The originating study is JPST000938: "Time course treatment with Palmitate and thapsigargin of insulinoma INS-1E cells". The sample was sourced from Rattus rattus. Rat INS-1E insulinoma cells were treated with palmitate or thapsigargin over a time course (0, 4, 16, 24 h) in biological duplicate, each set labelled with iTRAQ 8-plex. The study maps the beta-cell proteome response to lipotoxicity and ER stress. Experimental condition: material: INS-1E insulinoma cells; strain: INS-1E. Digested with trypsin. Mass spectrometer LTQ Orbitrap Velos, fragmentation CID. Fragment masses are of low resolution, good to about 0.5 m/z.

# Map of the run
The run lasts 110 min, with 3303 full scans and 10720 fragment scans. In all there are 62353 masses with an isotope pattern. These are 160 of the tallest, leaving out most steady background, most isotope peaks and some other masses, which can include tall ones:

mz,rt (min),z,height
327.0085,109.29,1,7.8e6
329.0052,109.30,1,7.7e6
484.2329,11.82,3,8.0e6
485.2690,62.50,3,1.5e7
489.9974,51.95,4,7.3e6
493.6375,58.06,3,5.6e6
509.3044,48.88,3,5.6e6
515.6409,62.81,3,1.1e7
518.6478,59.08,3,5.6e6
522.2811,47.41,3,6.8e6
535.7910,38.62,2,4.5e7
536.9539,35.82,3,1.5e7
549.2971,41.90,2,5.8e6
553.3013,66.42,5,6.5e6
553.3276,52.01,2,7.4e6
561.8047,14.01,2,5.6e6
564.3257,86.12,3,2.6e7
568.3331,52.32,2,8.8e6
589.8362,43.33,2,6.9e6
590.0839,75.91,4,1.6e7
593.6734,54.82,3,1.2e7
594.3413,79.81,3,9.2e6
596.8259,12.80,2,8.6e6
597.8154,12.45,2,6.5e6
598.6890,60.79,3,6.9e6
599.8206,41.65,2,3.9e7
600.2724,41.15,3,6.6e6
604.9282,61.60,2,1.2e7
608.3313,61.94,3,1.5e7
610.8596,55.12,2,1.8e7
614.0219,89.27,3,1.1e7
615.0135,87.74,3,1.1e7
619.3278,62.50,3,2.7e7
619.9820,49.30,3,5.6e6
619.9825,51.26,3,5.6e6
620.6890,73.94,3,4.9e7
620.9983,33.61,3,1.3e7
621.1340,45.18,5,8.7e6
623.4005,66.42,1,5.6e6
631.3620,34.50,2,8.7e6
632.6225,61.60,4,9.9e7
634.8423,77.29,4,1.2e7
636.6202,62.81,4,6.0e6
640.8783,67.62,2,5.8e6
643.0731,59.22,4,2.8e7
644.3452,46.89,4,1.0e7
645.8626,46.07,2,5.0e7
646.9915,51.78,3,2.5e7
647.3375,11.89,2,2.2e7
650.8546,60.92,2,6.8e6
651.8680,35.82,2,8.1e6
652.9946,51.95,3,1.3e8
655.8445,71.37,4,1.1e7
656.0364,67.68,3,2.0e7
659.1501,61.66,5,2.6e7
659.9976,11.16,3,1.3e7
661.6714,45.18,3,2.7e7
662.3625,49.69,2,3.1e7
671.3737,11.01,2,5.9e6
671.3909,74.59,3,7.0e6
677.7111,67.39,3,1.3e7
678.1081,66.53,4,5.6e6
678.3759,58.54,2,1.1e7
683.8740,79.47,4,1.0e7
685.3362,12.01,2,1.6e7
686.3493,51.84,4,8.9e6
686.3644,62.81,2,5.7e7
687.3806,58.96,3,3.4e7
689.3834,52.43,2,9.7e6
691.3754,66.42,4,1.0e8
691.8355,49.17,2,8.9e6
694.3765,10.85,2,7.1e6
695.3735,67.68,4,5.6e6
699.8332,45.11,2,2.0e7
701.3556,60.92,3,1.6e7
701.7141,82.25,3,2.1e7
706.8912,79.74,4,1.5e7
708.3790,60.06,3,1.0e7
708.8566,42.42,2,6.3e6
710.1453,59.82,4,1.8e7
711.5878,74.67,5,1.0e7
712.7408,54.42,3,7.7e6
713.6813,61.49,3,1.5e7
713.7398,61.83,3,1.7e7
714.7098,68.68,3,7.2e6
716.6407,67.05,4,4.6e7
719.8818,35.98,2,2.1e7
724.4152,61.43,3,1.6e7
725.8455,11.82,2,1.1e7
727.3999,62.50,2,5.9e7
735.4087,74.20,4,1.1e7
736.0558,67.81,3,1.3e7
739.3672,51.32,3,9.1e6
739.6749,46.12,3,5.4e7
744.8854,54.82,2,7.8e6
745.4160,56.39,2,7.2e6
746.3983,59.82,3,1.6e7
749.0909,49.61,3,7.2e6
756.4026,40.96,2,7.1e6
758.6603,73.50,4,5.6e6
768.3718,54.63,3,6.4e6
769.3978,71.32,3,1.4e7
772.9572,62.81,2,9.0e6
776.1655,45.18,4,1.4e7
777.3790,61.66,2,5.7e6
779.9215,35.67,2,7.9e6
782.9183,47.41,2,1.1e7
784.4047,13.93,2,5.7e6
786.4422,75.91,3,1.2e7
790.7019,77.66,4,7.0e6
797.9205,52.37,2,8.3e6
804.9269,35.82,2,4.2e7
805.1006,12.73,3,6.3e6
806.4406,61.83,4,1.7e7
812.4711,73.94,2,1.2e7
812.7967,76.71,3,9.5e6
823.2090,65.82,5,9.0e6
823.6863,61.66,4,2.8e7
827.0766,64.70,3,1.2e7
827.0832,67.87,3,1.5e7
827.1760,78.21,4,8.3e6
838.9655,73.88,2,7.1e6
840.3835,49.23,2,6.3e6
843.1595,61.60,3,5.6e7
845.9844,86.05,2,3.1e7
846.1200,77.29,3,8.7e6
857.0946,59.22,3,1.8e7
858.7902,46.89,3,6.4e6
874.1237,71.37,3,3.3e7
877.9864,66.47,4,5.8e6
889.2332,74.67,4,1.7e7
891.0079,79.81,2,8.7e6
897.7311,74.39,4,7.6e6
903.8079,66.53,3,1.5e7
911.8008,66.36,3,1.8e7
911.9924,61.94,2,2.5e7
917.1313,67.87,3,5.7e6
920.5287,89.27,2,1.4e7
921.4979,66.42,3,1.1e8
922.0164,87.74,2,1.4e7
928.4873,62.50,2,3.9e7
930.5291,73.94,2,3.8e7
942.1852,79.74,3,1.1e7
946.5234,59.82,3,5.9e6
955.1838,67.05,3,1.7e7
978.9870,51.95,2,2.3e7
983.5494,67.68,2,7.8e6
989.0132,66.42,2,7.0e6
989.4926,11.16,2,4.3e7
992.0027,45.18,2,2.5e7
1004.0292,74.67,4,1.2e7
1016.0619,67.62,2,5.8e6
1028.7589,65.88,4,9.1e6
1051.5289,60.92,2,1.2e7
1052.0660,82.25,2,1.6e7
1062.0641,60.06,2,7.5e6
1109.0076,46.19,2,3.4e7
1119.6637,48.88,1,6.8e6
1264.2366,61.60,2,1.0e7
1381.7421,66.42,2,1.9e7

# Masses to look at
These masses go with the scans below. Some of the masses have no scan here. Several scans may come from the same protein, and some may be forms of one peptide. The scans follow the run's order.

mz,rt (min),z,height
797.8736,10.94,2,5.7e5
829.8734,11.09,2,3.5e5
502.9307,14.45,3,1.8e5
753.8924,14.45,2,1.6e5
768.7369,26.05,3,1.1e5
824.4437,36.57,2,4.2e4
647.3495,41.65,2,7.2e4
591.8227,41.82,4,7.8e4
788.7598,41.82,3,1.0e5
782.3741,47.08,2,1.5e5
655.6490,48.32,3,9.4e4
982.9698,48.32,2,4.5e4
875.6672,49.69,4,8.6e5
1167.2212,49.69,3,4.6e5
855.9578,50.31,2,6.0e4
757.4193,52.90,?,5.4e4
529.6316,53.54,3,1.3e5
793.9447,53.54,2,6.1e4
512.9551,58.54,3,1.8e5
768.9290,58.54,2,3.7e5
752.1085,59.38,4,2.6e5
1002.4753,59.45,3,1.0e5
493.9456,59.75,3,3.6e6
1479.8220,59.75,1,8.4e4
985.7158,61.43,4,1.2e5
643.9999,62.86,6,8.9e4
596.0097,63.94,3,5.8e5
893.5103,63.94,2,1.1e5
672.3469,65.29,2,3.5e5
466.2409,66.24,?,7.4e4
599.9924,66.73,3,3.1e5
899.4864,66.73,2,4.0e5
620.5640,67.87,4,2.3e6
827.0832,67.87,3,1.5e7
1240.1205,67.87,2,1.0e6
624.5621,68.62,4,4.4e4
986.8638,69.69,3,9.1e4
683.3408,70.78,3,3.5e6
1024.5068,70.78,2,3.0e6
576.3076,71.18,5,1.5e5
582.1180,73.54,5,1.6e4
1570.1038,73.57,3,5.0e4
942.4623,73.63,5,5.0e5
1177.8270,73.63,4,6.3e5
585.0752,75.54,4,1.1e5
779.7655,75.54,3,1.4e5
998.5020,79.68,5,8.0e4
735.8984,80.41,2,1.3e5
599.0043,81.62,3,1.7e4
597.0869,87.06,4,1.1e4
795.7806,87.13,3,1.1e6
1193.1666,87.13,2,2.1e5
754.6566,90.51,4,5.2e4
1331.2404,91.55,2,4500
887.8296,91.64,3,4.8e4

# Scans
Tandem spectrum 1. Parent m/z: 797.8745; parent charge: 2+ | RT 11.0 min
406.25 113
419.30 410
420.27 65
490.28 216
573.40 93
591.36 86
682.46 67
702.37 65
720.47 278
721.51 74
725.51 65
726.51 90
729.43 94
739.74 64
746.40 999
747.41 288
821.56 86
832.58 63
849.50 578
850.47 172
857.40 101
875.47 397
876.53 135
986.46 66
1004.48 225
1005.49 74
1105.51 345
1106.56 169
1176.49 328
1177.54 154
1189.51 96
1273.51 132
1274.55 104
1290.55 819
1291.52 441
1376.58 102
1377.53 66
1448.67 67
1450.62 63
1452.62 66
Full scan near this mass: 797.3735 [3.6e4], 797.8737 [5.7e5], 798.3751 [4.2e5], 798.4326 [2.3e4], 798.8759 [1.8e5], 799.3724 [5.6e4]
Suggested sequence: (itraq8)-NATEEPNEC(cam)AR
Assignment confidence: almost certain
From: Ral GTPase-activating protein subunit alpha-2 (Ralgapa2, P86411, Rattus norvegicus)
Matched peaks: {"y3": 406.25, "y6": 746.40, "y7": 875.47, "y8": 1004.48, "y9": 1105.51, "y10": 1176.49, "b1": 419.30, "b2": 490.28, "b3": 591.36, "b4": 720.47, "b5": 849.50, "b8": 1189.51, "y6-NH3": 729.43, "y7-H2O": 857.40, "y8-H2O": 986.46, "b3-H2O": 573.40, "b4-H2O": 702.37, "b5-NH3": 832.58, "a5": 821.56, "b1 iso1": 420.27, "b4 iso1": 721.51, "y6 iso1": 747.41, "b5 iso1": 850.47, "y7 iso1": 876.53, "y8 iso1": 1005.49, "y9 iso1": 1106.56, "y10 iso1": 1177.54}

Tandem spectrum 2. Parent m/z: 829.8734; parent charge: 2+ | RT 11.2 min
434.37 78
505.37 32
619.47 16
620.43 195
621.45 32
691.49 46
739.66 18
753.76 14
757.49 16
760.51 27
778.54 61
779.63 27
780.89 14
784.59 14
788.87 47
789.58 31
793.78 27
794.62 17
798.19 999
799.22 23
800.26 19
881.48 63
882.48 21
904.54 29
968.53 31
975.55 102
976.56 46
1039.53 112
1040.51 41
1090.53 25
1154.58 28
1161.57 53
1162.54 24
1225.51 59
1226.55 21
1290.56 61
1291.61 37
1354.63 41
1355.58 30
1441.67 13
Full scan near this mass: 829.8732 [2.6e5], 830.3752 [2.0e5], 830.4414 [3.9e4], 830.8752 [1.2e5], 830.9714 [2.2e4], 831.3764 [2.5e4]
Suggested sequence: (itraq8)-EADASPSSAGM(ox)C(cam)R
Assignment confidence: almost certain
From: Nuclear pore complex protein Nup85 (Nup85, Q4QQS8, Rattus norvegicus)
Matched peaks: {"y8": 881.48, "y9": 968.53, "y10": 1039.53, "y11": 1154.58, "y12": 1225.51, "b1": 434.37, "b2": 505.37, "b3": 620.43, "b4": 691.49, "b5": 778.54, "b5-H2O": 760.51, "b3 iso1": 621.45, "b5 iso1": 779.63, "y8 iso1": 882.48, "y10 iso1": 1040.51, "y12 iso1": 1226.55}

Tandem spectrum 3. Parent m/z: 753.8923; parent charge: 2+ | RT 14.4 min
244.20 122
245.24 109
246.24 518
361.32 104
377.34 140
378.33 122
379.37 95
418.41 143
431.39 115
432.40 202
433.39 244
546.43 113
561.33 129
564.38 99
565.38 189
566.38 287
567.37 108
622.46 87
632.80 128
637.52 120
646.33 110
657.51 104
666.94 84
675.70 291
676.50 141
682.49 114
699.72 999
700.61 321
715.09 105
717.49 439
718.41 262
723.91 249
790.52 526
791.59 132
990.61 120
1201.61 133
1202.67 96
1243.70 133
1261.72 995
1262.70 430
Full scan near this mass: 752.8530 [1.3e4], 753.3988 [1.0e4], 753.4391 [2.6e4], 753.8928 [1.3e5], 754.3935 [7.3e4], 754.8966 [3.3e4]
Suggested sequence: (itraq8)-LQEDAERDAR
Assignment confidence: almost certain
From: Guanine nucleotide-binding protein G(t) subunit alpha-3 (Gnat3, P29348, Rattus norvegicus)
Matched peaks: {"y2": 246.24, "y3": 361.32, "y5": 646.33, "y6": 717.49, "b1": 418.41, "b2": 546.43, "b4": 790.52, "b6": 990.61, "b8": 1261.72, "b9++": 666.94, "b3-H2O": 657.51, "b8-H2O": 1243.70, "y6 iso1": 718.41, "b4 iso1": 791.59, "b8 iso1": 1262.70}

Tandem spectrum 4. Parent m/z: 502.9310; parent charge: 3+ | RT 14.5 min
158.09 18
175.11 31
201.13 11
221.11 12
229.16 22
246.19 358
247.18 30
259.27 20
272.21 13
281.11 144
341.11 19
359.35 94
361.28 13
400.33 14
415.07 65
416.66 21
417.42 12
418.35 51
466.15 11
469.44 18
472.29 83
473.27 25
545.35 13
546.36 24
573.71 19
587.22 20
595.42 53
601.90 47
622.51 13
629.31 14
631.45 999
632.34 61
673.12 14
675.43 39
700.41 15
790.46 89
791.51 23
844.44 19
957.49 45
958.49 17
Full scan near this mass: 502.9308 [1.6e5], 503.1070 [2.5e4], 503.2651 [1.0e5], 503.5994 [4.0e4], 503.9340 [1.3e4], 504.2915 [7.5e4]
Same neutral mass as scan 3, at another charge and at about the same time. Shared peaks include scan 3's b1, b2, b4 and y2.
Suggested sequence: (itraq8)-LQEDAERDAR
Assignment confidence: almost certain
From: Guanine nucleotide-binding protein G(t) subunit alpha-3 (Gnat3, P29348, Rattus norvegicus)
Matched peaks: {"y1": 175.11, "y2": 246.19, "y6++": 359.35, "y7++": 416.66, "b1": 418.35, "b2": 546.36, "b3": 675.43, "b4": 790.46, "b8++": 631.45, "y2-NH3": 229.16, "y8-H2O++": 472.29, "b4 iso1": 791.51}

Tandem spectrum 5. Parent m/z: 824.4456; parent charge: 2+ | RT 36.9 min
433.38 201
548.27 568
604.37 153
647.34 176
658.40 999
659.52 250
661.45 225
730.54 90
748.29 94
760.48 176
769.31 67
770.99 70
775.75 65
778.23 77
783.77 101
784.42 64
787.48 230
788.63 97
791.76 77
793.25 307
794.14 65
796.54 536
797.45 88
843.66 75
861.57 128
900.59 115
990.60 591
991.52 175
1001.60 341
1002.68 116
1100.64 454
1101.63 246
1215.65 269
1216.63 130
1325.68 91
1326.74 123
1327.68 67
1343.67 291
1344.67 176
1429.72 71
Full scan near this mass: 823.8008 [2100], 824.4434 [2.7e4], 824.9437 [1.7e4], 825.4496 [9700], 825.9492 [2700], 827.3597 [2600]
Suggested sequence: (itraq8)-QDVTLEPSPTTR
Assignment confidence: almost certain
From: Methyl-CpG binding domain protein 6 (Mbd6, D3ZCX1, Rattus norvegicus)
Matched peaks: {"y6": 658.40, "y7": 787.48, "y8": 900.59, "y9": 1001.60, "y10": 1100.64, "y11": 1215.65, "b1": 433.38, "b2": 548.27, "b3": 647.34, "b5": 861.57, "b6": 990.60, "y7-H2O": 769.31, "b4-H2O": 730.54, "b5-H2O": 843.66, "y6 iso1": 659.52, "y7 iso1": 788.63, "b6 iso1": 991.52, "y9 iso1": 1002.68, "y10 iso1": 1101.63, "y11 iso1": 1216.63}

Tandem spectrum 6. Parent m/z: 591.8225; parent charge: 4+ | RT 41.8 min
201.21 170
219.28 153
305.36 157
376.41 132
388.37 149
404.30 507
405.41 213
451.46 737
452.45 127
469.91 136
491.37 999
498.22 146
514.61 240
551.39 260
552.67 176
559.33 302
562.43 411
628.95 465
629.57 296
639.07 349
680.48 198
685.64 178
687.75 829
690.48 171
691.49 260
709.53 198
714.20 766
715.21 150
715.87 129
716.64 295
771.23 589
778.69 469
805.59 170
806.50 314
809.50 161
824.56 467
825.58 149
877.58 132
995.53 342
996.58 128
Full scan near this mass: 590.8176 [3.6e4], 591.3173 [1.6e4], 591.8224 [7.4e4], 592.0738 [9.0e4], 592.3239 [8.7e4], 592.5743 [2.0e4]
Suggested sequence: (itraq8)-VM(ox)EEEGLK(itraq8)DEEK(itraq8)
Assignment confidence: almost certain
From: non-specific serine/threonine protein kinase (Stk38, A0A8I6GKQ3, Rattus norvegicus)
Matched peaks: {"y1": 451.46, "y3": 709.53, "y4": 824.56, "y5++": 628.95, "y6++": 685.64, "y7++": 714.20, "y8++": 778.69, "b1": 404.30, "b2": 551.39, "b3": 680.48, "b4": 809.50, "b5++": 469.91, "b6": 995.53, "b6++": 498.22, "b8++": 771.23, "y3-H2O": 691.49, "y4-H2O": 806.50, "a1": 376.41, "y9+++ or y2-H2O": 562.43, "y1 iso1": 452.45, "y4 iso1": 825.58, "b6 iso1": 996.58}

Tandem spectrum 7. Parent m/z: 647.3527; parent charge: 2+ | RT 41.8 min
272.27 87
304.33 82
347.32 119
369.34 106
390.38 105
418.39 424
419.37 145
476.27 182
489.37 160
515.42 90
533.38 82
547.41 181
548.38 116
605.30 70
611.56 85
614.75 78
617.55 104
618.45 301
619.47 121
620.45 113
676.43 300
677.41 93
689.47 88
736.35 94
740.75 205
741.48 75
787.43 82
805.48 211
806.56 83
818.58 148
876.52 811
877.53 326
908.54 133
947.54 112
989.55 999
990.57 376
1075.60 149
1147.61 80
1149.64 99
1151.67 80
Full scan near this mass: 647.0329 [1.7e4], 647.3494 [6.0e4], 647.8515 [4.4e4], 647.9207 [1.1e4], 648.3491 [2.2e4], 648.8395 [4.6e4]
Suggested sequence: (itraq8)-LAEAEETAR
Assignment confidence: almost certain
From: Cell cycle and apoptosis regulator 2 (Ccar2, F1LM55, Rattus norvegicus)
Matched peaks: {"y3": 347.32, "y4": 476.27, "y5": 605.30, "y6": 676.43, "y7": 805.48, "y8": 876.52, "b1": 418.39, "b2": 489.37, "b3": 618.45, "b4": 689.47, "b5": 818.58, "b6": 947.54, "y7-H2O": 787.43, "a1": 390.38, "b1 iso1": 419.37, "b3 iso1": 619.47, "y6 iso1": 677.41, "y7 iso1": 806.56, "y8 iso1": 877.53}

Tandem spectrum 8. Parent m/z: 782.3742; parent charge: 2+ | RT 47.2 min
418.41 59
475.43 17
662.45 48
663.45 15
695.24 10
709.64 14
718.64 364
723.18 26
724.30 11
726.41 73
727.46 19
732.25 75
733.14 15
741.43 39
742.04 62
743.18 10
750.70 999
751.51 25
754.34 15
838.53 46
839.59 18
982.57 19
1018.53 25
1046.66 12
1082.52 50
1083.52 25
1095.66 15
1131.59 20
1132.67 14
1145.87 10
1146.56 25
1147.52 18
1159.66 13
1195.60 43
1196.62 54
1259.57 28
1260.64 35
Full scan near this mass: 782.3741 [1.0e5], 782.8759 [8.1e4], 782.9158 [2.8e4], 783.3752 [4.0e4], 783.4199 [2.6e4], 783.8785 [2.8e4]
Suggested sequence: (itraq8)-LGM(ox)TDAFM(ox)EGR
Assignment confidence: highly likely
From: Serpin B6 (Serpinb6a, A0ABK0LM84, Rattus norvegicus)
Matched peaks: {"y6": 726.41, "y10": 1146.56, "b1": 418.41, "b2": 475.43, "b5": 838.53, "y6 iso1": 727.46, "b5 iso1": 839.59, "y10 iso1": 1147.52}

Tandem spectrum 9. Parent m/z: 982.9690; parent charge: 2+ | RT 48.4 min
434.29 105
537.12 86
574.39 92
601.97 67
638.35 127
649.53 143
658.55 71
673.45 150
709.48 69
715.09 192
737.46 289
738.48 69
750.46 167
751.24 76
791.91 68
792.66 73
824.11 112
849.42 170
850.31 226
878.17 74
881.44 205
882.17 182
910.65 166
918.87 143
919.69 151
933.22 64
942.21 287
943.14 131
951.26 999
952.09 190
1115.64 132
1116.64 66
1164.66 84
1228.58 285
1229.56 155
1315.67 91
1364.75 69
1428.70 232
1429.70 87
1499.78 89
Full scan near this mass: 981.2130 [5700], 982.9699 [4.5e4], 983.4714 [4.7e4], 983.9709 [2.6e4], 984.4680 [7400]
Suggested sequence: (itraq8)-EGM(ox)VPSGHSLLAM(ox)DGQ
Assignment confidence: almost certain
From: Tyrosine-protein phosphatase non-receptor type 9 (Ptpn9, Q641Z2, Rattus norvegicus)
Matched peaks: {"y5": 537.12, "y8": 850.31, "y12": 1228.58, "b1": 434.29, "b3": 638.35, "b4": 737.46, "b8": 1115.64, "b9++": 601.97, "b10": 1315.67, "b10++": 658.55, "b11": 1428.70, "b11++": 715.09, "b12": 1499.78, "b12++": 750.46, "b13++": 824.11, "b14++": 881.44, "a4": 709.48, "b4 iso1": 738.48, "b8 iso1": 1116.64, "y12 iso1": 1229.56, "b11 iso1": 1429.70}

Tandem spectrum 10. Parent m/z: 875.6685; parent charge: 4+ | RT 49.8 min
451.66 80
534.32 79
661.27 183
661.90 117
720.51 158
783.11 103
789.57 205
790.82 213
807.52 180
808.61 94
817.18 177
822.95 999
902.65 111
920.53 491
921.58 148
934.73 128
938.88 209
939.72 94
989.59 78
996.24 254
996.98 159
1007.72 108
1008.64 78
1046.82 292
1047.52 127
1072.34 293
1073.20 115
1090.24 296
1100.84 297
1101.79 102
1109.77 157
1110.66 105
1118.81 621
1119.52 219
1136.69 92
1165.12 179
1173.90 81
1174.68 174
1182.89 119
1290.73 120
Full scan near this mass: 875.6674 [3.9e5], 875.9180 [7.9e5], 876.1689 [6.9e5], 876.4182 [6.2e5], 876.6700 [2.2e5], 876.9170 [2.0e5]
Suggested sequence: (itraq8)-TQGESISEQGSTDNESC(cam)TNSELNSPLVRR
Assignment confidence: highly likely
From: Dual E2 ubiquitin-conjugating enzyme/E3 ubiquitin-protein ligase BIRC6 (Birc6, A0A0G2JZ53, Rattus norvegicus)
Matched peaks: {"y14++": 817.18, "y16++": 938.88, "y17++": 996.24, "y18++": 1046.82, "y19++": 1090.24, "y20++": 1118.81, "y21++": 1182.89, "y23++": 1290.73, "b2": 534.32, "b4": 720.51, "b5": 807.52, "b6": 920.53, "b7": 1007.72, "b8": 1136.69, "b15++": 934.73, "y20-H2O++": 1109.77, "b5-H2O": 789.57, "b6-H2O": 902.65, "b5 iso1": 808.61, "b6 iso1": 921.58, "b7 iso1": 1008.64}

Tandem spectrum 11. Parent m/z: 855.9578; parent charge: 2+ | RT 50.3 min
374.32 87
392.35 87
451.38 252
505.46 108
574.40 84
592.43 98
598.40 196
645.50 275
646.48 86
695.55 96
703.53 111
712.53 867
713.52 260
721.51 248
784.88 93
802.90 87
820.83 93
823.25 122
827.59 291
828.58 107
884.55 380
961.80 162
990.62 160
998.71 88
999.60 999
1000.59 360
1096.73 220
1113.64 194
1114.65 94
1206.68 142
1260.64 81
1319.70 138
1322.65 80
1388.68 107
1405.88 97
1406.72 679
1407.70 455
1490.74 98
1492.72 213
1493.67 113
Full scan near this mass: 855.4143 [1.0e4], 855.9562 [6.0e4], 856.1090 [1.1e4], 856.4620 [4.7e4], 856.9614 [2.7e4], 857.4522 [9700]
Suggested sequence: (itraq8)-SLSEYN(deam)NFK(itraq8)
Assignment confidence: highly likely
Not ruled out: (itraq8)-SLSEYNN(deam)FK(itraq8) (less likely)
The doubt is over which residue is modified.
From: DNA-directed RNA polymerase subunit (Polr2a, D4A5A6, Rattus norvegicus)
Matched peaks, taking the likeliest candidate: {"y1": 451.38, "y2": 598.40, "y3": 712.53, "y4": 827.59, "y5": 990.62, "y7": 1206.68, "y8": 1319.70, "b1": 392.35, "b2": 505.46, "b3": 592.43, "b4": 721.51, "b5": 884.55, "b6": 999.60, "b7": 1113.64, "b8": 1260.64, "y3-NH3": 695.55, "b3-H2O": 574.40, "b4-H2O": 703.53, "y3 iso1": 713.52, "y4 iso1": 828.58, "b6 iso1": 1000.59, "b7 iso1": 1114.65}

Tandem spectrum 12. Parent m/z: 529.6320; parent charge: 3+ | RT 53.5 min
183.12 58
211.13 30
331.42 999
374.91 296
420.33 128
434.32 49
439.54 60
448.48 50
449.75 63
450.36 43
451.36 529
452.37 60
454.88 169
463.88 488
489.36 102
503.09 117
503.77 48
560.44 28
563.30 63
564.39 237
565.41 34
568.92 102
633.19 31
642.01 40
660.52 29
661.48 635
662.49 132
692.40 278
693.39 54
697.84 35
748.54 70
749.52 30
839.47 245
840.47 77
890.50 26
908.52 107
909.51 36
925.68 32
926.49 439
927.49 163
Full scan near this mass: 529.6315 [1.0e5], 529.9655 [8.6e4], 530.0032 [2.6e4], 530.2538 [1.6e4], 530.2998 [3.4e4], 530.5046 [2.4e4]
Suggested sequence: (itraq8)-EEEFSPLK(itraq8)
Assignment confidence: almost certain
From: UDP-N-acetylhexosamine pyrophosphorylase-like protein 1 (Uap1l1, B5DEH4, Rattus norvegicus)
Matched peaks: {"y1": 451.36, "y2": 564.39, "y3": 661.48, "y3++": 331.42, "y4": 748.54, "y4++": 374.91, "y5++": 448.48, "b2": 563.30, "b3": 692.40, "b4": 839.47, "b4++": 420.33, "b5": 926.49, "b5++": 463.88, "b5-H2O": 908.52, "b5-H2O++": 454.88, "y1 iso1": 452.37, "y2 iso1": 565.41, "y3 iso1": 662.49, "b3 iso1": 693.39, "y4 iso1": 749.52, "b4 iso1": 840.47, "b5-H2O iso1": 909.51, "b5 iso1": 927.49}

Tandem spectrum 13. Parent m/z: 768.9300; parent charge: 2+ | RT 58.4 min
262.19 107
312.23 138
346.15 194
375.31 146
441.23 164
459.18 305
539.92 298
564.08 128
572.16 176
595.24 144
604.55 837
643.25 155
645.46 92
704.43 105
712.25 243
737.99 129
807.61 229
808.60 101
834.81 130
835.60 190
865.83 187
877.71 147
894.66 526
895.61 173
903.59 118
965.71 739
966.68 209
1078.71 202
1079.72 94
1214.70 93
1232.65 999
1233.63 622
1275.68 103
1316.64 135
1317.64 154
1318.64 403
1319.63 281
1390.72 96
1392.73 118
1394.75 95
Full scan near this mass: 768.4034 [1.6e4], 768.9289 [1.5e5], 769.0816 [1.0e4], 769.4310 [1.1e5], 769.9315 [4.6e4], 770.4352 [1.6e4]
Suggested sequence: (ac)-ATDELASK(itraq8)LSR
Assignment confidence: almost certain
From: EF-hand domain-containing protein D2 (Efhd2, Q4FZY0, Rattus norvegicus)
Matched peaks: {"y2": 262.19, "y3": 375.31, "y4": 807.61, "y5": 894.66, "y6": 965.71, "y7": 1078.71, "y7++": 539.92, "y8++": 604.55, "b4": 459.18, "b5": 572.16, "b6": 643.25, "b9": 1275.68, "b3-H2O": 312.23, "b4-H2O": 441.23, "y4 iso1": 808.60, "y5 iso1": 895.61, "y6 iso1": 966.68, "y7 iso1": 1079.72}

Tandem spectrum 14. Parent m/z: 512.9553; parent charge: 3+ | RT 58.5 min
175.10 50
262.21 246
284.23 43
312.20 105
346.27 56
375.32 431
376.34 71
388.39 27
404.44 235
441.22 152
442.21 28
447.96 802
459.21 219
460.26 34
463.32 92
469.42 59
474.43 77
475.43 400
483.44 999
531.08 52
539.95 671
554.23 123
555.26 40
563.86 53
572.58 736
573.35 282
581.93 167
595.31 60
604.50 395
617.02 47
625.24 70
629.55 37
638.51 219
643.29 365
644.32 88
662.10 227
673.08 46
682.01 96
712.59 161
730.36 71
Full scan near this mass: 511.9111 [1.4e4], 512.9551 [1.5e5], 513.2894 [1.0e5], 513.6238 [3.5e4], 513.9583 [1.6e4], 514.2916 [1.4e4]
Same neutral mass as scan 13, at another charge and at about the same time. Shared peaks include that scan's b4, b6, y2, y3, y7++ and y8++.
Suggested sequence: (ac)-ATDELASK(itraq8)LSR
Assignment confidence: almost certain
From: EF-hand domain-containing protein D2 (Efhd2, Q4FZY0, Rattus norvegicus)
Matched peaks: {"y1": 175.10, "y2": 262.21, "y3": 375.32, "y4++": 404.44, "y5++": 447.96, "y6++": 483.44, "y7++": 539.95, "y8++": 604.50, "y9++": 662.10, "y10++": 712.59, "y10+++": 475.43, "b4": 459.21, "b6": 643.29, "b7": 730.36, "b8++": 581.93, "b9++": 638.51, "b10++": 682.01, "y6-H2O++": 474.43, "b3-H2O": 312.20, "b4-H2O": 441.22, "b5-H2O": 554.23, "y3 iso1": 376.34, "b4-H2O iso1": 442.21, "b4 iso1": 460.26, "b5-H2O iso1": 555.26, "b6 iso1": 644.32}

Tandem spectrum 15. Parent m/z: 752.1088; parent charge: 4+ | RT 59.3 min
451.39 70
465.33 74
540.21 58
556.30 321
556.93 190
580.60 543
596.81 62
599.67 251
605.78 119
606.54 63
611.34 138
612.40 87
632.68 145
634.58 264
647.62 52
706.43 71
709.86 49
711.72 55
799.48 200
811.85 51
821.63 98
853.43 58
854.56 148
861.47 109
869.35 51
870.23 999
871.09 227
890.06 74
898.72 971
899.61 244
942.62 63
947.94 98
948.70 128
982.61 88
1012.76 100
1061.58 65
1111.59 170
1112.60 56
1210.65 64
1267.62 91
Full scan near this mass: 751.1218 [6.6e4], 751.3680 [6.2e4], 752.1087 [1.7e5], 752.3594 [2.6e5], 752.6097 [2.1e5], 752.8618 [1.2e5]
Suggested sequence: (itraq8)-C(cam)FELQEVGPPDC(cam)RC(cam)DNLC(cam)K(itraq8)
Assignment confidence: almost certain
From: Autotaxin (Enpp2, Q64610, Rattus norvegicus)
Matched peaks: {"y1": 451.39, "y2": 611.34, "y10++": 821.63, "y11++": 870.23, "y11+++": 580.60, "y12++": 898.72, "y12+++": 599.67, "y13++": 947.94, "y13+++": 632.68, "y14++": 1012.76, "b1": 465.33, "b4": 854.56, "b5": 982.61, "b6": 1111.59, "b6++": 556.30, "b7": 1210.65, "b8": 1267.62, "b8++": 634.58, "b6 iso1": 1112.60}

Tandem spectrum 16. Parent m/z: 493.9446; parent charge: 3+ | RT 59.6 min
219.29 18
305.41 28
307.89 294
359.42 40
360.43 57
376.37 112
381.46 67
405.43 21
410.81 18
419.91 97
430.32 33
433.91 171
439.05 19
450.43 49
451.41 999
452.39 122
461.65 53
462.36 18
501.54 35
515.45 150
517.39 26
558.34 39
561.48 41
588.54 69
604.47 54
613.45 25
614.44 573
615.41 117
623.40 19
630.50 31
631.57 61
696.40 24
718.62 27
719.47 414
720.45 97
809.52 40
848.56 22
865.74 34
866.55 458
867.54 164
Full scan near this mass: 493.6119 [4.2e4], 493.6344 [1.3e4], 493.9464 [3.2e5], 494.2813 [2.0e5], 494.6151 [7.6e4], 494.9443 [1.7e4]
Suggested sequence: (itraq8)-ALDDFYK(itraq8)
Assignment confidence: highly likely
From: Protein pelota homolog (Pelo, Q5XIP1, Rattus norvegicus)
Matched peaks: {"y1": 451.41, "y2": 614.44, "y2++": 307.89, "y3++": 381.46, "b1": 376.37, "b3": 604.47, "b4": 719.47, "b4++": 360.43, "b5": 866.55, "b5++": 433.91, "b6++": 515.45, "b5-H2O": 848.56, "y1 iso1": 452.39, "y2 iso1": 615.41, "b4 iso1": 720.45, "b5 iso1": 867.54}

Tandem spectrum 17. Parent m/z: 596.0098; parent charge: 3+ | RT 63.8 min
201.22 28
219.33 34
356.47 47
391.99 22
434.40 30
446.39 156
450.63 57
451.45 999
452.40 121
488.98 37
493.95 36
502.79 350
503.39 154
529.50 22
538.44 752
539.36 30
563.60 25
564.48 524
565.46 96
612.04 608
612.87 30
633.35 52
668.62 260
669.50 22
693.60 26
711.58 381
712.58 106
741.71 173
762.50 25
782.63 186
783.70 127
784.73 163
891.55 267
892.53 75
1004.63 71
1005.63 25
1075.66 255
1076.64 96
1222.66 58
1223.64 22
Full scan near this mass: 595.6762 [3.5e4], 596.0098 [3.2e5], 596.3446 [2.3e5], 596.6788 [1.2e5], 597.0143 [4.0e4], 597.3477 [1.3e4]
Suggested sequence: (itraq8)-EAQEEIAFLK(itraq8)
Assignment confidence: almost certain
From: Golgin B1 (Golgb1, G3V6A8, Rattus norvegicus)
Matched peaks: {"y1": 451.45, "y2": 564.48, "y3": 711.58, "y3++": 356.47, "y4": 782.63, "y4++": 391.99, "b3": 633.35, "b4": 762.50, "b5": 891.55, "b5++": 446.39, "b6": 1004.63, "b6++": 502.79, "b7": 1075.66, "b7++": 538.44, "b8": 1222.66, "b8++": 612.04, "b9++": 668.62, "y3-H2O": 693.60, "b6-H2O++": 493.95, "b7-H2O++": 529.50, "y1 iso1": 452.40, "y2 iso1": 565.46, "y3 iso1": 712.58, "b5 iso1": 892.53, "b6 iso1": 1005.63, "b7 iso1": 1076.64, "b8 iso1": 1223.64}

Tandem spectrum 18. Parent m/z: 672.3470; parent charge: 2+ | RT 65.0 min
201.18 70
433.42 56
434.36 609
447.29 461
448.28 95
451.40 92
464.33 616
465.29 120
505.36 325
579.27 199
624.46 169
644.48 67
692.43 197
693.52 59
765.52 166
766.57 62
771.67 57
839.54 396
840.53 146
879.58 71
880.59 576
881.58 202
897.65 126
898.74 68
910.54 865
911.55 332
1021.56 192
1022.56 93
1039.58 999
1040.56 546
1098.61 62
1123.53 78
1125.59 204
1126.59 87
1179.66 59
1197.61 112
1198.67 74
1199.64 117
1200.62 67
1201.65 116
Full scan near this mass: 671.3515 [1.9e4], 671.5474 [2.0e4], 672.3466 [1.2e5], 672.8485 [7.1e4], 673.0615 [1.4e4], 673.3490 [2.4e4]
Suggested sequence: (itraq8)-EAFIDW(diox)AR
Assignment confidence: highly likely
From: Endoplasmic reticulum oxidoreductase 1 beta (Ero1b, A0A8I6A3H1, Rattus norvegicus)
Matched peaks: {"y3": 464.33, "y4": 579.27, "y5": 692.43, "y6": 839.54, "y7": 910.54, "b1": 434.36, "b2": 505.36, "b4": 765.52, "b5": 880.59, "b6": 1098.61, "a3": 624.46, "y3 iso1": 465.29, "y5 iso1": 693.52, "b4 iso1": 766.57, "y6 iso1": 840.53, "b5 iso1": 881.58, "y7 iso1": 911.55}

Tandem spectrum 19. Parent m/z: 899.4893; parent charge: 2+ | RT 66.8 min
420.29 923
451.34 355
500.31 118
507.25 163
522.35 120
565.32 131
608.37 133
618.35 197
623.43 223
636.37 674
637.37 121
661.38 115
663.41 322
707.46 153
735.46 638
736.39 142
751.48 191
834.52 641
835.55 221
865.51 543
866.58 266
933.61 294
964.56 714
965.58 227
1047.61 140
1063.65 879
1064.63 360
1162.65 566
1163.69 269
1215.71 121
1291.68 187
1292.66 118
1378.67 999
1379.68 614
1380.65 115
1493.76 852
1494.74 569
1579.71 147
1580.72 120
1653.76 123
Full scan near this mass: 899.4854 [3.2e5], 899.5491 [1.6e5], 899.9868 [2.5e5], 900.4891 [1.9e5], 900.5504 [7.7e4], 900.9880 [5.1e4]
Suggested sequence: (itraq8)-DSEVVVNSVFTAAR
Assignment confidence: highly likely
From: Transmembrane protein 131-like (Tmem131l, D3ZRG1, Rattus norvegicus)
Matched peaks: {"y5": 565.32, "y7": 751.48, "y8": 865.51, "y9": 964.56, "y10": 1063.65, "y11": 1162.65, "y12": 1291.68, "y13": 1378.67, "b1": 420.29, "b2": 507.25, "b3": 636.37, "b4": 735.46, "b5": 834.52, "b6": 933.61, "b7": 1047.61, "b3-H2O": 618.35, "b9-H2O": 1215.71, "a3": 608.37, "a4": 707.46, "b3 iso1": 637.37, "b4 iso1": 736.39, "b5 iso1": 835.55, "y8 iso1": 866.58, "y9 iso1": 965.58, "y10 iso1": 1064.63, "y11 iso1": 1163.69, "y12 iso1": 1292.66, "y13 iso1": 1379.68}

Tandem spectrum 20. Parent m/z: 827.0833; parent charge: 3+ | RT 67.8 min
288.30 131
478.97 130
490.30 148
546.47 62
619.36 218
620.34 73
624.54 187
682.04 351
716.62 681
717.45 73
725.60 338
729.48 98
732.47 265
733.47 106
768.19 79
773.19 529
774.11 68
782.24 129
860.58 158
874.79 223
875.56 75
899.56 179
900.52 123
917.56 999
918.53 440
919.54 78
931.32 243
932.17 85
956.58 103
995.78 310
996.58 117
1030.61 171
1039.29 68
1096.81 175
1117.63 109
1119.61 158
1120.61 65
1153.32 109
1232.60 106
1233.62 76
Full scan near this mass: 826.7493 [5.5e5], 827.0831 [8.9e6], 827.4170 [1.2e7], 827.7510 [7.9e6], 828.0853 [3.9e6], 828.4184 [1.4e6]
Suggested sequence: (itraq8)-HSAEVAGYQDSIGQLESDLR
Assignment confidence: almost certain
From: Alpha-internexin (Ina, P23565, Rattus norvegicus)
Matched peaks: {"y2": 288.30, "y4": 490.30, "y5": 619.36, "y6": 732.47, "y7": 860.58, "y8": 917.56, "y9": 1030.61, "y10": 1117.63, "y11": 1232.60, "b4": 729.48, "b6": 899.56, "b7": 956.58, "b7++": 478.97, "b8": 1119.61, "b9++": 624.54, "b10++": 682.04, "b11++": 725.60, "b14++": 874.79, "b15++": 931.32, "b16++": 995.78, "b17++": 1039.29, "b18++": 1096.81, "b19++": 1153.32, "b11-H2O++": 716.62, "b12-H2O++": 773.19, "y5 iso1": 620.34, "y6 iso1": 733.47, "y8 iso1": 918.53, "b8 iso1": 1120.61, "y11 iso1": 1233.62}

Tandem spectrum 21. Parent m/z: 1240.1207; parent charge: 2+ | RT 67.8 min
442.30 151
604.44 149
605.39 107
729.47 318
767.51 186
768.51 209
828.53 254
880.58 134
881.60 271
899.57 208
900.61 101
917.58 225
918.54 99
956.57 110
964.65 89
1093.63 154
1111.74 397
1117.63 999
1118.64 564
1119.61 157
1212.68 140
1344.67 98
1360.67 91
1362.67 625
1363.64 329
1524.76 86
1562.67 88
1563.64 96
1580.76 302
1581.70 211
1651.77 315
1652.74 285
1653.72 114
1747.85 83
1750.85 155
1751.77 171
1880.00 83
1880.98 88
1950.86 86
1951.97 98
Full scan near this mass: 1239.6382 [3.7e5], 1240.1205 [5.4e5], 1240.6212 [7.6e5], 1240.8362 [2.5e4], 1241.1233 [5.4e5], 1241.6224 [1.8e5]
Same neutral mass as scan 20, at another charge and at about the same time. Shared peaks include scan 20's b4, b6, b7, b8, y8 and y10.
Suggested sequence: (itraq8)-HSAEVAGYQDSIGQLESDLR
Assignment confidence: almost certain
From: Alpha-internexin (Ina, P23565, Rattus norvegicus)
Matched peaks: {"y8": 917.58, "y10": 1117.63, "y12": 1360.67, "y14": 1580.76, "y15": 1651.77, "y16": 1750.85, "y17": 1880.00, "y18": 1950.86, "b1": 442.30, "b4": 729.47, "b5": 828.53, "b6": 899.57, "b7": 956.57, "b8": 1119.61, "b10": 1362.67, "b12": 1562.67, "b14": 1747.85, "b6-H2O": 881.60, "b10-H2O": 1344.67, "b6 iso1": 900.61, "y8 iso1": 918.54, "y10 iso1": 1118.64, "b10 iso1": 1363.64, "y14 iso1": 1581.70, "y15 iso1": 1652.74, "y16 iso1": 1751.77, "y17 iso1": 1880.98, "y18 iso1": 1951.97}

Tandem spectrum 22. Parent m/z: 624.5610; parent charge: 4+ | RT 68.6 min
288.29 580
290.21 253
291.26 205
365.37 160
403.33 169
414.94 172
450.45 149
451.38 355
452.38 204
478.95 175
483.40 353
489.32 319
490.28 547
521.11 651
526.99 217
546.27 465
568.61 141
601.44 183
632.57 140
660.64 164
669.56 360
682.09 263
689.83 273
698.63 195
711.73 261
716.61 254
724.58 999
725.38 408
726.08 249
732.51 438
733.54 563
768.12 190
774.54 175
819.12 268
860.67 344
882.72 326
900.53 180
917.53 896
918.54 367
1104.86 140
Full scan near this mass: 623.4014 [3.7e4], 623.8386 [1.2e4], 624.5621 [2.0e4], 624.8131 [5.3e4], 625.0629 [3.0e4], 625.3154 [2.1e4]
Suggested sequence: unassigned

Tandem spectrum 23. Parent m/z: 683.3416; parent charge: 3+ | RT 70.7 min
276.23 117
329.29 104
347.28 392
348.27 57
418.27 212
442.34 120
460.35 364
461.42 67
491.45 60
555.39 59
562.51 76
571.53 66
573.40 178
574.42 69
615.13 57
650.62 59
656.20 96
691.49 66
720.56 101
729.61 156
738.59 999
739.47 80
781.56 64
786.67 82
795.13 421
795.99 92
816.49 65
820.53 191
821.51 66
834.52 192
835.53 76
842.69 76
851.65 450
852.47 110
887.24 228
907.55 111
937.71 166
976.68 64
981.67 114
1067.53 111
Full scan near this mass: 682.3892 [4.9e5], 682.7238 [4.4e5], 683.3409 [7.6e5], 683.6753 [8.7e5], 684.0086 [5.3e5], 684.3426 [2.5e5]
Suggested sequence: (itraq8)-LGTDESC(cam)FNM(ox)ILATR
Assignment confidence: almost certain
From: Annexin (Anxa7, F7F6D1, Rattus norvegicus)
Matched peaks: {"y2": 276.23, "y3": 347.28, "y4": 460.35, "y5": 573.40, "y6": 720.56, "y7": 834.52, "y8": 981.67, "y8++": 491.45, "y9++": 571.53, "y10++": 615.13, "b4": 691.49, "b5": 820.53, "b6": 907.55, "b7": 1067.53, "b10++": 738.59, "b11++": 795.13, "b12++": 851.65, "b13++": 887.24, "b14++": 937.71, "y3-H2O": 329.29, "y4-H2O": 442.34, "y5-H2O": 555.39, "y9-H2O++": 562.51, "b10-H2O++": 729.61, "b12-H2O++": 842.69, "y4 iso1": 461.42, "y5 iso1": 574.42, "b5 iso1": 821.51, "y7 iso1": 835.53}

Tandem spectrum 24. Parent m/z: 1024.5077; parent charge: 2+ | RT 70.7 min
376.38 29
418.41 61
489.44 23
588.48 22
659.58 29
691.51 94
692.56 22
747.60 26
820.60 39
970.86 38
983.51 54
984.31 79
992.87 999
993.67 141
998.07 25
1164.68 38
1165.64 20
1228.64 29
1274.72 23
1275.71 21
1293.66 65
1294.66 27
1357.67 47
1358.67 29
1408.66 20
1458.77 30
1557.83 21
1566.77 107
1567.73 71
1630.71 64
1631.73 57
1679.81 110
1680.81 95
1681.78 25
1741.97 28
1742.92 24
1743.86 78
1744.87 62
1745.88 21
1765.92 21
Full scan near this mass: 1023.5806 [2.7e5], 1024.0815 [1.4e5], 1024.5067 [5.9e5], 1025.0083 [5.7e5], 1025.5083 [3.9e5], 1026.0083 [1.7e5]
Suggested sequence: (itraq8)-LGTDESC(cam)FNM(ox)ILATR
Assignment confidence: about even
From: Annexin (Anxa7, F7F6D1, Rattus norvegicus), if the peptide is right
Matched peaks: {"y10": 1228.64, "y11": 1357.67, "y14": 1630.71, "b1": 418.41, "b4": 691.51, "b5": 820.60, "b10-NH3": 1458.77, "b4 iso1": 692.56, "y11 iso1": 1358.67, "y14 iso1": 1631.73}

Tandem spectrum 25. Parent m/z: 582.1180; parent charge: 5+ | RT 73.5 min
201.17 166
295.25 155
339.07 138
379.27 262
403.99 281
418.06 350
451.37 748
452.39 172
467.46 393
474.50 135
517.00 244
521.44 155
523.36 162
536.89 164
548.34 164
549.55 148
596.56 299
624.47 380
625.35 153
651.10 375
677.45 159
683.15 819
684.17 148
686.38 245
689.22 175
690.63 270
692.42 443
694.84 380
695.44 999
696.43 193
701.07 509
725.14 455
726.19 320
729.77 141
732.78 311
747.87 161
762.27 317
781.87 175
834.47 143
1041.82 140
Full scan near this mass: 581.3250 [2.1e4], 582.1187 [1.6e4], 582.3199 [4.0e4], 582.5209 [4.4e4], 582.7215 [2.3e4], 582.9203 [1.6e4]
Suggested sequence: no reliable match

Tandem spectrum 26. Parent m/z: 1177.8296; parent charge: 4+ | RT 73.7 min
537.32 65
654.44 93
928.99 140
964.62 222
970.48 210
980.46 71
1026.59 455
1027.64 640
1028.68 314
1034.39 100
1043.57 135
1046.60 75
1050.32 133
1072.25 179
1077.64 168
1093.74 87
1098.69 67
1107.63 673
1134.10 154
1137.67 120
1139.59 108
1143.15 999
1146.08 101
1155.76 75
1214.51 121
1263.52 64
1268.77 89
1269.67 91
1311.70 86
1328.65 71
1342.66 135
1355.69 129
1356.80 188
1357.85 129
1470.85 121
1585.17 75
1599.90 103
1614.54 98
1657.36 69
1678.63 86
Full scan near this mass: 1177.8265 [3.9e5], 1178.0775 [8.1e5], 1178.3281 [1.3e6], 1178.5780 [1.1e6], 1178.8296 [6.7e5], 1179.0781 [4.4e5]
Suggested sequence: (itraq8)-SYVFYLHQQEQETQGAAAPANPEM(ox)DNLSLEPNSVLGQVGR
Assignment confidence: highly likely
From: BCL2-antagonist/killer 1, isoform CRA_a (Bak1, A6JJK5, Rattus norvegicus)
Matched peaks: {"y10": 1026.59, "y11": 1155.76, "y12": 1268.77, "y13": 1355.69, "b3": 654.44, "b5": 964.62, "b6": 1077.64, "b7": 1214.51, "b8": 1342.66, "b9": 1470.85, "b10": 1599.90, "b12++": 928.99, "b14++": 1043.57, "b15++": 1072.25, "b16++": 1107.63, "b17++": 1143.15, "y11-H2O": 1137.67, "b2-H2O": 537.32, "b16-H2O++": 1098.69}

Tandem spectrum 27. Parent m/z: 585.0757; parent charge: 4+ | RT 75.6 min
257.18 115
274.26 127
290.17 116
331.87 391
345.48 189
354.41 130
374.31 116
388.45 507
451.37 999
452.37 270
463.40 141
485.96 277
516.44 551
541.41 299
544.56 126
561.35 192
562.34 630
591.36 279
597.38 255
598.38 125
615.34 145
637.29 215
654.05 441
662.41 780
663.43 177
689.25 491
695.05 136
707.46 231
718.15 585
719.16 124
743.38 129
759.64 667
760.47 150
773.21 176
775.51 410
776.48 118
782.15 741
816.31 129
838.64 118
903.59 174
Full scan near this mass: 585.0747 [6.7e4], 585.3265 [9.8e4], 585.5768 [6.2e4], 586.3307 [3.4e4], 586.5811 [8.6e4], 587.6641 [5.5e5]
Suggested sequence: (itraq8)-SAQALQQLEDELQQK(itraq8)
Assignment confidence: almost certain
From: Golgin B1 (Golgb1, G3V6A8, Rattus norvegicus)
Matched peaks: {"y1": 451.37, "y3": 707.46, "y3++": 354.41, "y7++": 597.38, "y8++": 654.05, "y9++": 718.15, "y10++": 782.15, "y11++": 838.64, "b2": 463.40, "b3": 591.36, "b4": 662.41, "b4++": 331.87, "b5": 775.51, "b5++": 388.45, "b6": 903.59, "b7++": 516.44, "b9++": 637.29, "b10++": 695.05, "b11++": 759.64, "b12++": 816.31, "y2-H2O": 561.35, "y2-NH3": 562.34, "y1 iso1": 452.37, "b4 iso1": 663.43, "b5 iso1": 776.48}

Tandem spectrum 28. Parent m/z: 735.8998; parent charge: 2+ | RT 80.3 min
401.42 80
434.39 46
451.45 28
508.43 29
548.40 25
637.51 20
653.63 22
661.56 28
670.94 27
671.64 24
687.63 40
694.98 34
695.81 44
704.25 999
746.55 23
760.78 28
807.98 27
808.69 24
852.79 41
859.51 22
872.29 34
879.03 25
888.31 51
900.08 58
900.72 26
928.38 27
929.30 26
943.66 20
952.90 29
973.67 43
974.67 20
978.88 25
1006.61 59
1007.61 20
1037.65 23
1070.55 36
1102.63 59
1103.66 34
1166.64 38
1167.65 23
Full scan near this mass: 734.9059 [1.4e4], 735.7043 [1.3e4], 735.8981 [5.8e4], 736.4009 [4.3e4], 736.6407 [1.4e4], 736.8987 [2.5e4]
Suggested sequence: (itraq8)-ENLFM(ox)DLLR
Assignment confidence: highly likely
From: Nucleoporin 205 (Nup205, A0A8I5ZJ67, Rattus norvegicus)
Matched peaks: {"y3": 401.42, "y8": 1037.65, "b1": 434.39, "b2": 548.40, "b3": 661.56, "b4": 808.69, "b6": 1070.55, "b7-NH3": 1166.64, "b7-NH3 iso1": 1167.65}

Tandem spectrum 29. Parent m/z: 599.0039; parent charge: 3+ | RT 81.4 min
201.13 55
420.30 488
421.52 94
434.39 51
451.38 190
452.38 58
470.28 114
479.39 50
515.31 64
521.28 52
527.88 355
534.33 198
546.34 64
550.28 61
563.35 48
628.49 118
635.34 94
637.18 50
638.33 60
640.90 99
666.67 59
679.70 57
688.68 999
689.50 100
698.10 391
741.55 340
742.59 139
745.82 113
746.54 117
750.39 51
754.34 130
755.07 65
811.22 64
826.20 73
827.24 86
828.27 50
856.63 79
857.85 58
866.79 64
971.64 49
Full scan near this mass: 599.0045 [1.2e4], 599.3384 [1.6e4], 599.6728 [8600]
Suggested sequence: (itraq8)-DTFRDDLLNLLR
Assignment confidence: almost certain
From: Unconventional myosin-X (Myo10, D3ZJP6, Rattus norvegicus)
Matched peaks: {"y3++": 201.13, "y4": 515.31, "y5": 628.49, "y6": 741.55, "y7": 856.63, "y8": 971.64, "y11++": 688.68, "b1": 420.30, "b2": 521.28, "b5++": 470.28, "b6++": 527.88, "b8++": 640.90, "b9++": 698.10, "b10++": 754.34, "b11++": 811.22, "y6 iso1": 742.59}

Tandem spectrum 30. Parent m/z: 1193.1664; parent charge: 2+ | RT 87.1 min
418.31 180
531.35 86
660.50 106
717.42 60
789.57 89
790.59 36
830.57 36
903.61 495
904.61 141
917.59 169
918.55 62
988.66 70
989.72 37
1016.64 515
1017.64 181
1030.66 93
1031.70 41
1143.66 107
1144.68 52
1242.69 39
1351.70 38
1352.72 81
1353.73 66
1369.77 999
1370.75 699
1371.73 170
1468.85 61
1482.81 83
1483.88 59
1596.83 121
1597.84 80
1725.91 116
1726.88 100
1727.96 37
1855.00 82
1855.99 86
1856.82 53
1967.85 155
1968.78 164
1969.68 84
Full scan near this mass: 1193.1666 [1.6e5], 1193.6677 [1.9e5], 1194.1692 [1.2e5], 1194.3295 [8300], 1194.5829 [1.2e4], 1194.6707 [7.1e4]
Suggested sequence: (itraq8)-IIEENIPELLSLNLSNNR
Assignment confidence: almost certain
From: Nuclear RNA export factor 1 (Nxf1, O88984, Rattus norvegicus)
Matched peaks: {"y6": 717.42, "y7": 830.57, "y8": 917.59, "y9": 1030.66, "y10": 1143.66, "y12": 1369.77, "y13": 1482.81, "y14": 1596.83, "y15": 1725.91, "y16": 1855.00, "b1": 418.31, "b2": 531.35, "b3": 660.50, "b4": 789.57, "b5": 903.61, "b6": 1016.64, "b8": 1242.69, "b10": 1468.85, "y12-H2O": 1351.70, "y12-NH3": 1352.72, "a6": 988.66, "b4 iso1": 790.59, "b5 iso1": 904.61, "y8 iso1": 918.55, "b6 iso1": 1017.64, "y9 iso1": 1031.70, "y10 iso1": 1144.68, "y12-NH3 iso1": 1353.73, "y12 iso1": 1370.75, "y13 iso1": 1483.88, "y14 iso1": 1597.84, "y15 iso1": 1726.88, "y16 iso1": 1855.99}

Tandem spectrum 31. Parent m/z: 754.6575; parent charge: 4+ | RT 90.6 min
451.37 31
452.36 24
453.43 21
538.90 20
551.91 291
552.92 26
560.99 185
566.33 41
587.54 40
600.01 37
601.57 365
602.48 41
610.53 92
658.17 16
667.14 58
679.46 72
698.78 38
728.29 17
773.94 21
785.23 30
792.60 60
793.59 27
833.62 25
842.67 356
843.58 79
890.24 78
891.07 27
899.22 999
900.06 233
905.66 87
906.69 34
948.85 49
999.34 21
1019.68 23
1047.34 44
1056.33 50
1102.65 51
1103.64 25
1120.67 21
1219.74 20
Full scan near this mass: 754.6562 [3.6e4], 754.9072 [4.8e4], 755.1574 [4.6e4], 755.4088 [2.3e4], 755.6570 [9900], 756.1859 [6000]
Suggested sequence: (itraq8)-FVQLINTVLN(deam)GDQHFM(ox)SALDK(itraq8)
Assignment confidence: more likely than not
Not ruled out: (itraq8)-FVQLINTVLN(deam)GDQH(ox)FMSALDK(itraq8) (less likely)
The doubt is over which residue is modified.
From: Cullin 2 (Cul2, D4A0H4, Rattus norvegicus)
Matched peaks, taking the likeliest candidate: {"y1": 451.37, "y12++": 842.67, "y13++": 899.22, "b4": 792.60, "b5": 905.66, "b6": 1019.68, "b7": 1120.67, "b7++": 560.99, "b8": 1219.74, "b8++": 610.53, "b7-H2O": 1102.65, "b7-H2O++": 551.91, "b4 iso1": 793.59, "b5 iso1": 906.69}

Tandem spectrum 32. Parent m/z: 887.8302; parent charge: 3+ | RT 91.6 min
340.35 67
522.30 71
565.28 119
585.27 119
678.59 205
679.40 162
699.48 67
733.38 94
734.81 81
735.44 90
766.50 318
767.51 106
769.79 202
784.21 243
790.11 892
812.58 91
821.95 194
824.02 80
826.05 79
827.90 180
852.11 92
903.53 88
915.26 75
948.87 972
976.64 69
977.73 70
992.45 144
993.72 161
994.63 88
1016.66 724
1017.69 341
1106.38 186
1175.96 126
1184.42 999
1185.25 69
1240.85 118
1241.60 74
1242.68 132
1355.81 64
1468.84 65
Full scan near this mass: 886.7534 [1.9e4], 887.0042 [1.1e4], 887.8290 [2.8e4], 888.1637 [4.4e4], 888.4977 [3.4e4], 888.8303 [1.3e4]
Compared with scan 30, this peptide measures about 276.15 Da heavier. The peaks in common include scan 30's b5, b6, b8 and b10. Shifted by that mass: that scan's y6 to 993.72 (y8 here).
Suggested sequence: (itraq8)-IIEENIPELLSLNLSNNRLY
Assignment confidence: almost certain
From: Nuclear RNA export factor 1 (Nxf1, O88984, Rattus norvegicus)
Matched peaks: {"y4": 565.28, "y5++": 340.35, "y6": 766.50, "y8": 993.72, "b5": 903.53, "b6": 1016.66, "b8": 1242.68, "b9": 1355.81, "b9++": 678.59, "b10": 1468.84, "b10++": 734.81, "b14++": 948.87, "b17++": 1106.38, "b18++": 1184.42, "b19++": 1240.85, "y8-NH3": 976.64, "b11-H2O++": 769.79, "b12-H2O++": 826.05, "b15++ or y17-H2O++": 992.45, "y6 iso1": 767.51, "y8 iso1": 994.63, "b6 iso1": 1017.69}

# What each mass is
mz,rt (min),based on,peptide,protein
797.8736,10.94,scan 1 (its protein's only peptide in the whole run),(itraq8)-NATEEPNEC(cam)AR,Ralgapa2 (rests on one peptide)
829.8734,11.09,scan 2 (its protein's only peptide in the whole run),(itraq8)-EADASPSSAGM(ox)C(cam)R,Nup85 (rests on one peptide)
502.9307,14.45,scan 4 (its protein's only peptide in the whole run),(itraq8)-LQEDAERDAR,Gnat3 (rests on one peptide)
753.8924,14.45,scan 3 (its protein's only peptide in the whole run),(itraq8)-LQEDAERDAR,Gnat3 (rests on one peptide)
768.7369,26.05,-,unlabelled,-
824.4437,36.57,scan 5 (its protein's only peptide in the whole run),(itraq8)-QDVTLEPSPTTR,Mbd6 (rests on one peptide)
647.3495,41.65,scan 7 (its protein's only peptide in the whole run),(itraq8)-LAEAEETAR,Ccar2 (rests on one peptide)
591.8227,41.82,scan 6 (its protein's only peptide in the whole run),(itraq8)-VM(ox)EEEGLK(itraq8)DEEK(itraq8),Stk38 (rests on one peptide)
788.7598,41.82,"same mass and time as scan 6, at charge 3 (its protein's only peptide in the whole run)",(itraq8)-VM(ox)EEEGLK(itraq8)DEEK(itraq8),Stk38 (rests on one peptide)
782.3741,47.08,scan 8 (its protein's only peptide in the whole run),(itraq8)-LGM(ox)TDAFM(ox)EGR,Serpinb6a (rests on one peptide)
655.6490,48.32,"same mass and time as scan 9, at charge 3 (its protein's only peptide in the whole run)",(itraq8)-EGM(ox)VPSGHSLLAM(ox)DGQ,Ptpn9 (rests on one peptide)
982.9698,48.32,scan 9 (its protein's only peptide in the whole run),(itraq8)-EGM(ox)VPSGHSLLAM(ox)DGQ,Ptpn9 (rests on one peptide)
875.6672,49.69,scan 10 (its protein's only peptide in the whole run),(itraq8)-TQGESISEQGSTDNESC(cam)TNSELNSPLVRR,Birc6 (rests on one peptide)
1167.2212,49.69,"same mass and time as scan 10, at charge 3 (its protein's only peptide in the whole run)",(itraq8)-TQGESISEQGSTDNESC(cam)TNSELNSPLVRR,Birc6 (rests on one peptide)
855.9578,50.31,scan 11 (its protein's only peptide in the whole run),(itraq8)-SLSEYN(deam)NFK(itraq8) (site uncertain),Polr2a (rests on one peptide)
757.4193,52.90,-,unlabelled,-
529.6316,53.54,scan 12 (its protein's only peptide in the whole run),(itraq8)-EEEFSPLK(itraq8),Uap1l1 (rests on one peptide)
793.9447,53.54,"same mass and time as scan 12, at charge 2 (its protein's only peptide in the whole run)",(itraq8)-EEEFSPLK(itraq8),Uap1l1 (rests on one peptide)
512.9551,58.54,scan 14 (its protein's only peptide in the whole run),(ac)-ATDELASK(itraq8)LSR,Efhd2 (rests on one peptide)
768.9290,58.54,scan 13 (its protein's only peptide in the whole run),(ac)-ATDELASK(itraq8)LSR,Efhd2 (rests on one peptide)
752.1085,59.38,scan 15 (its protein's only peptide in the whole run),(itraq8)-C(cam)FELQEVGPPDC(cam)RC(cam)DNLC(cam)K(itraq8),Enpp2 (rests on one peptide)
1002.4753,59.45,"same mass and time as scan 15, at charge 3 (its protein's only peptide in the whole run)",(itraq8)-C(cam)FELQEVGPPDC(cam)RC(cam)DNLC(cam)K(itraq8),Enpp2 (rests on one peptide)
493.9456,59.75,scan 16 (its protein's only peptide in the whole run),(itraq8)-ALDDFYK(itraq8),Pelo (rests on one peptide)
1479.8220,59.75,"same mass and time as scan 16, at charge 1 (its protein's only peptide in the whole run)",(itraq8)-ALDDFYK(itraq8),Pelo (rests on one peptide)
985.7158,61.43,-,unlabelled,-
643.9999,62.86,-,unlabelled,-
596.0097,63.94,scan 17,(itraq8)-EAQEEIAFLK(itraq8),Golgb1
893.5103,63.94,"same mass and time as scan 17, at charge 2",(itraq8)-EAQEEIAFLK(itraq8),Golgb1
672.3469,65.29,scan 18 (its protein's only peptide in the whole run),(itraq8)-EAFIDW(diox)AR,Ero1b (rests on one peptide)
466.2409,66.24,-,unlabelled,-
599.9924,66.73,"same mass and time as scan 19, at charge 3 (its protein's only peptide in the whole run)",(itraq8)-DSEVVVNSVFTAAR,Tmem131l (rests on one peptide)
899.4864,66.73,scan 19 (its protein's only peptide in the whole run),(itraq8)-DSEVVVNSVFTAAR,Tmem131l (rests on one peptide)
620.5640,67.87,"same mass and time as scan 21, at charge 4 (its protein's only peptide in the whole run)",(itraq8)-HSAEVAGYQDSIGQLESDLR,Ina (rests on one peptide)
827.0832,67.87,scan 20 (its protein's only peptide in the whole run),(itraq8)-HSAEVAGYQDSIGQLESDLR,Ina (rests on one peptide)
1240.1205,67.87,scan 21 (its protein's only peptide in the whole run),(itraq8)-HSAEVAGYQDSIGQLESDLR,Ina (rests on one peptide)
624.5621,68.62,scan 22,unlabelled,-
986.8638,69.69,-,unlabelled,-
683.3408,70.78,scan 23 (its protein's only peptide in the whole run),(itraq8)-LGTDESC(cam)FNM(ox)ILATR,Anxa7 (rests on one peptide)
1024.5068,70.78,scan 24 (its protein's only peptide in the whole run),(itraq8)-LGTDESC(cam)FNM(ox)ILATR (uncertain),"Anxa7, if the peptide is right (rests on one peptide)"
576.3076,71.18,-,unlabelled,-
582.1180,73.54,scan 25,unlabelled,-
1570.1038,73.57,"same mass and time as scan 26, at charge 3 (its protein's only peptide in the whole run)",(itraq8)-SYVFYLHQQEQETQGAAAPANPEM(ox)DNLSLEPNSVLGQVGR,Bak1 (rests on one peptide)
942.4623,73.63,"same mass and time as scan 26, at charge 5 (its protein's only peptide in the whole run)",(itraq8)-SYVFYLHQQEQETQGAAAPANPEM(ox)DNLSLEPNSVLGQVGR,Bak1 (rests on one peptide)
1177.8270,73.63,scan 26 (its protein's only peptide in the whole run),(itraq8)-SYVFYLHQQEQETQGAAAPANPEM(ox)DNLSLEPNSVLGQVGR,Bak1 (rests on one peptide)
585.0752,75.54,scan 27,(itraq8)-SAQALQQLEDELQQK(itraq8),Golgb1
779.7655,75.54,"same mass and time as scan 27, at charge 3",(itraq8)-SAQALQQLEDELQQK(itraq8),Golgb1
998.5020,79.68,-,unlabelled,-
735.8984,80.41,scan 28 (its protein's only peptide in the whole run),(itraq8)-ENLFM(ox)DLLR,Nup205 (rests on one peptide)
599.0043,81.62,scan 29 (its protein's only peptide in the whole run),(itraq8)-DTFRDDLLNLLR,Myo10 (rests on one peptide)
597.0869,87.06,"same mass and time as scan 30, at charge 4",(itraq8)-IIEENIPELLSLNLSNNR,Nxf1
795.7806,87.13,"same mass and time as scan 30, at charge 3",(itraq8)-IIEENIPELLSLNLSNNR,Nxf1
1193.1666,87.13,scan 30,(itraq8)-IIEENIPELLSLNLSNNR,Nxf1
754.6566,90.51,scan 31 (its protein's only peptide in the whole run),(itraq8)-FVQLINTVLN(deam)GDQHFM(ox)SALDK(itraq8) (site uncertain),Cul2 (rests on one peptide)
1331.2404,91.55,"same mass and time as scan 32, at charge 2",(itraq8)-IIEENIPELLSLNLSNNRLY,Nxf1
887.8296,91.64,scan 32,(itraq8)-IIEENIPELLSLNLSNNRLY,Nxf1

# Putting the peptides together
- Scans 17 and 27: 2 peptides of Golgin B1 (Golgb1, G3V6A8, Rattus norvegicus). These scans cover residues 415-429 and 569-578 of its 3228 residues.
- Scans 30 and 32: 2 peptides of Nuclear RNA export factor 1 (Nxf1, O88984, Rattus norvegicus). These scans cover residues 258-277 of its 618 residues.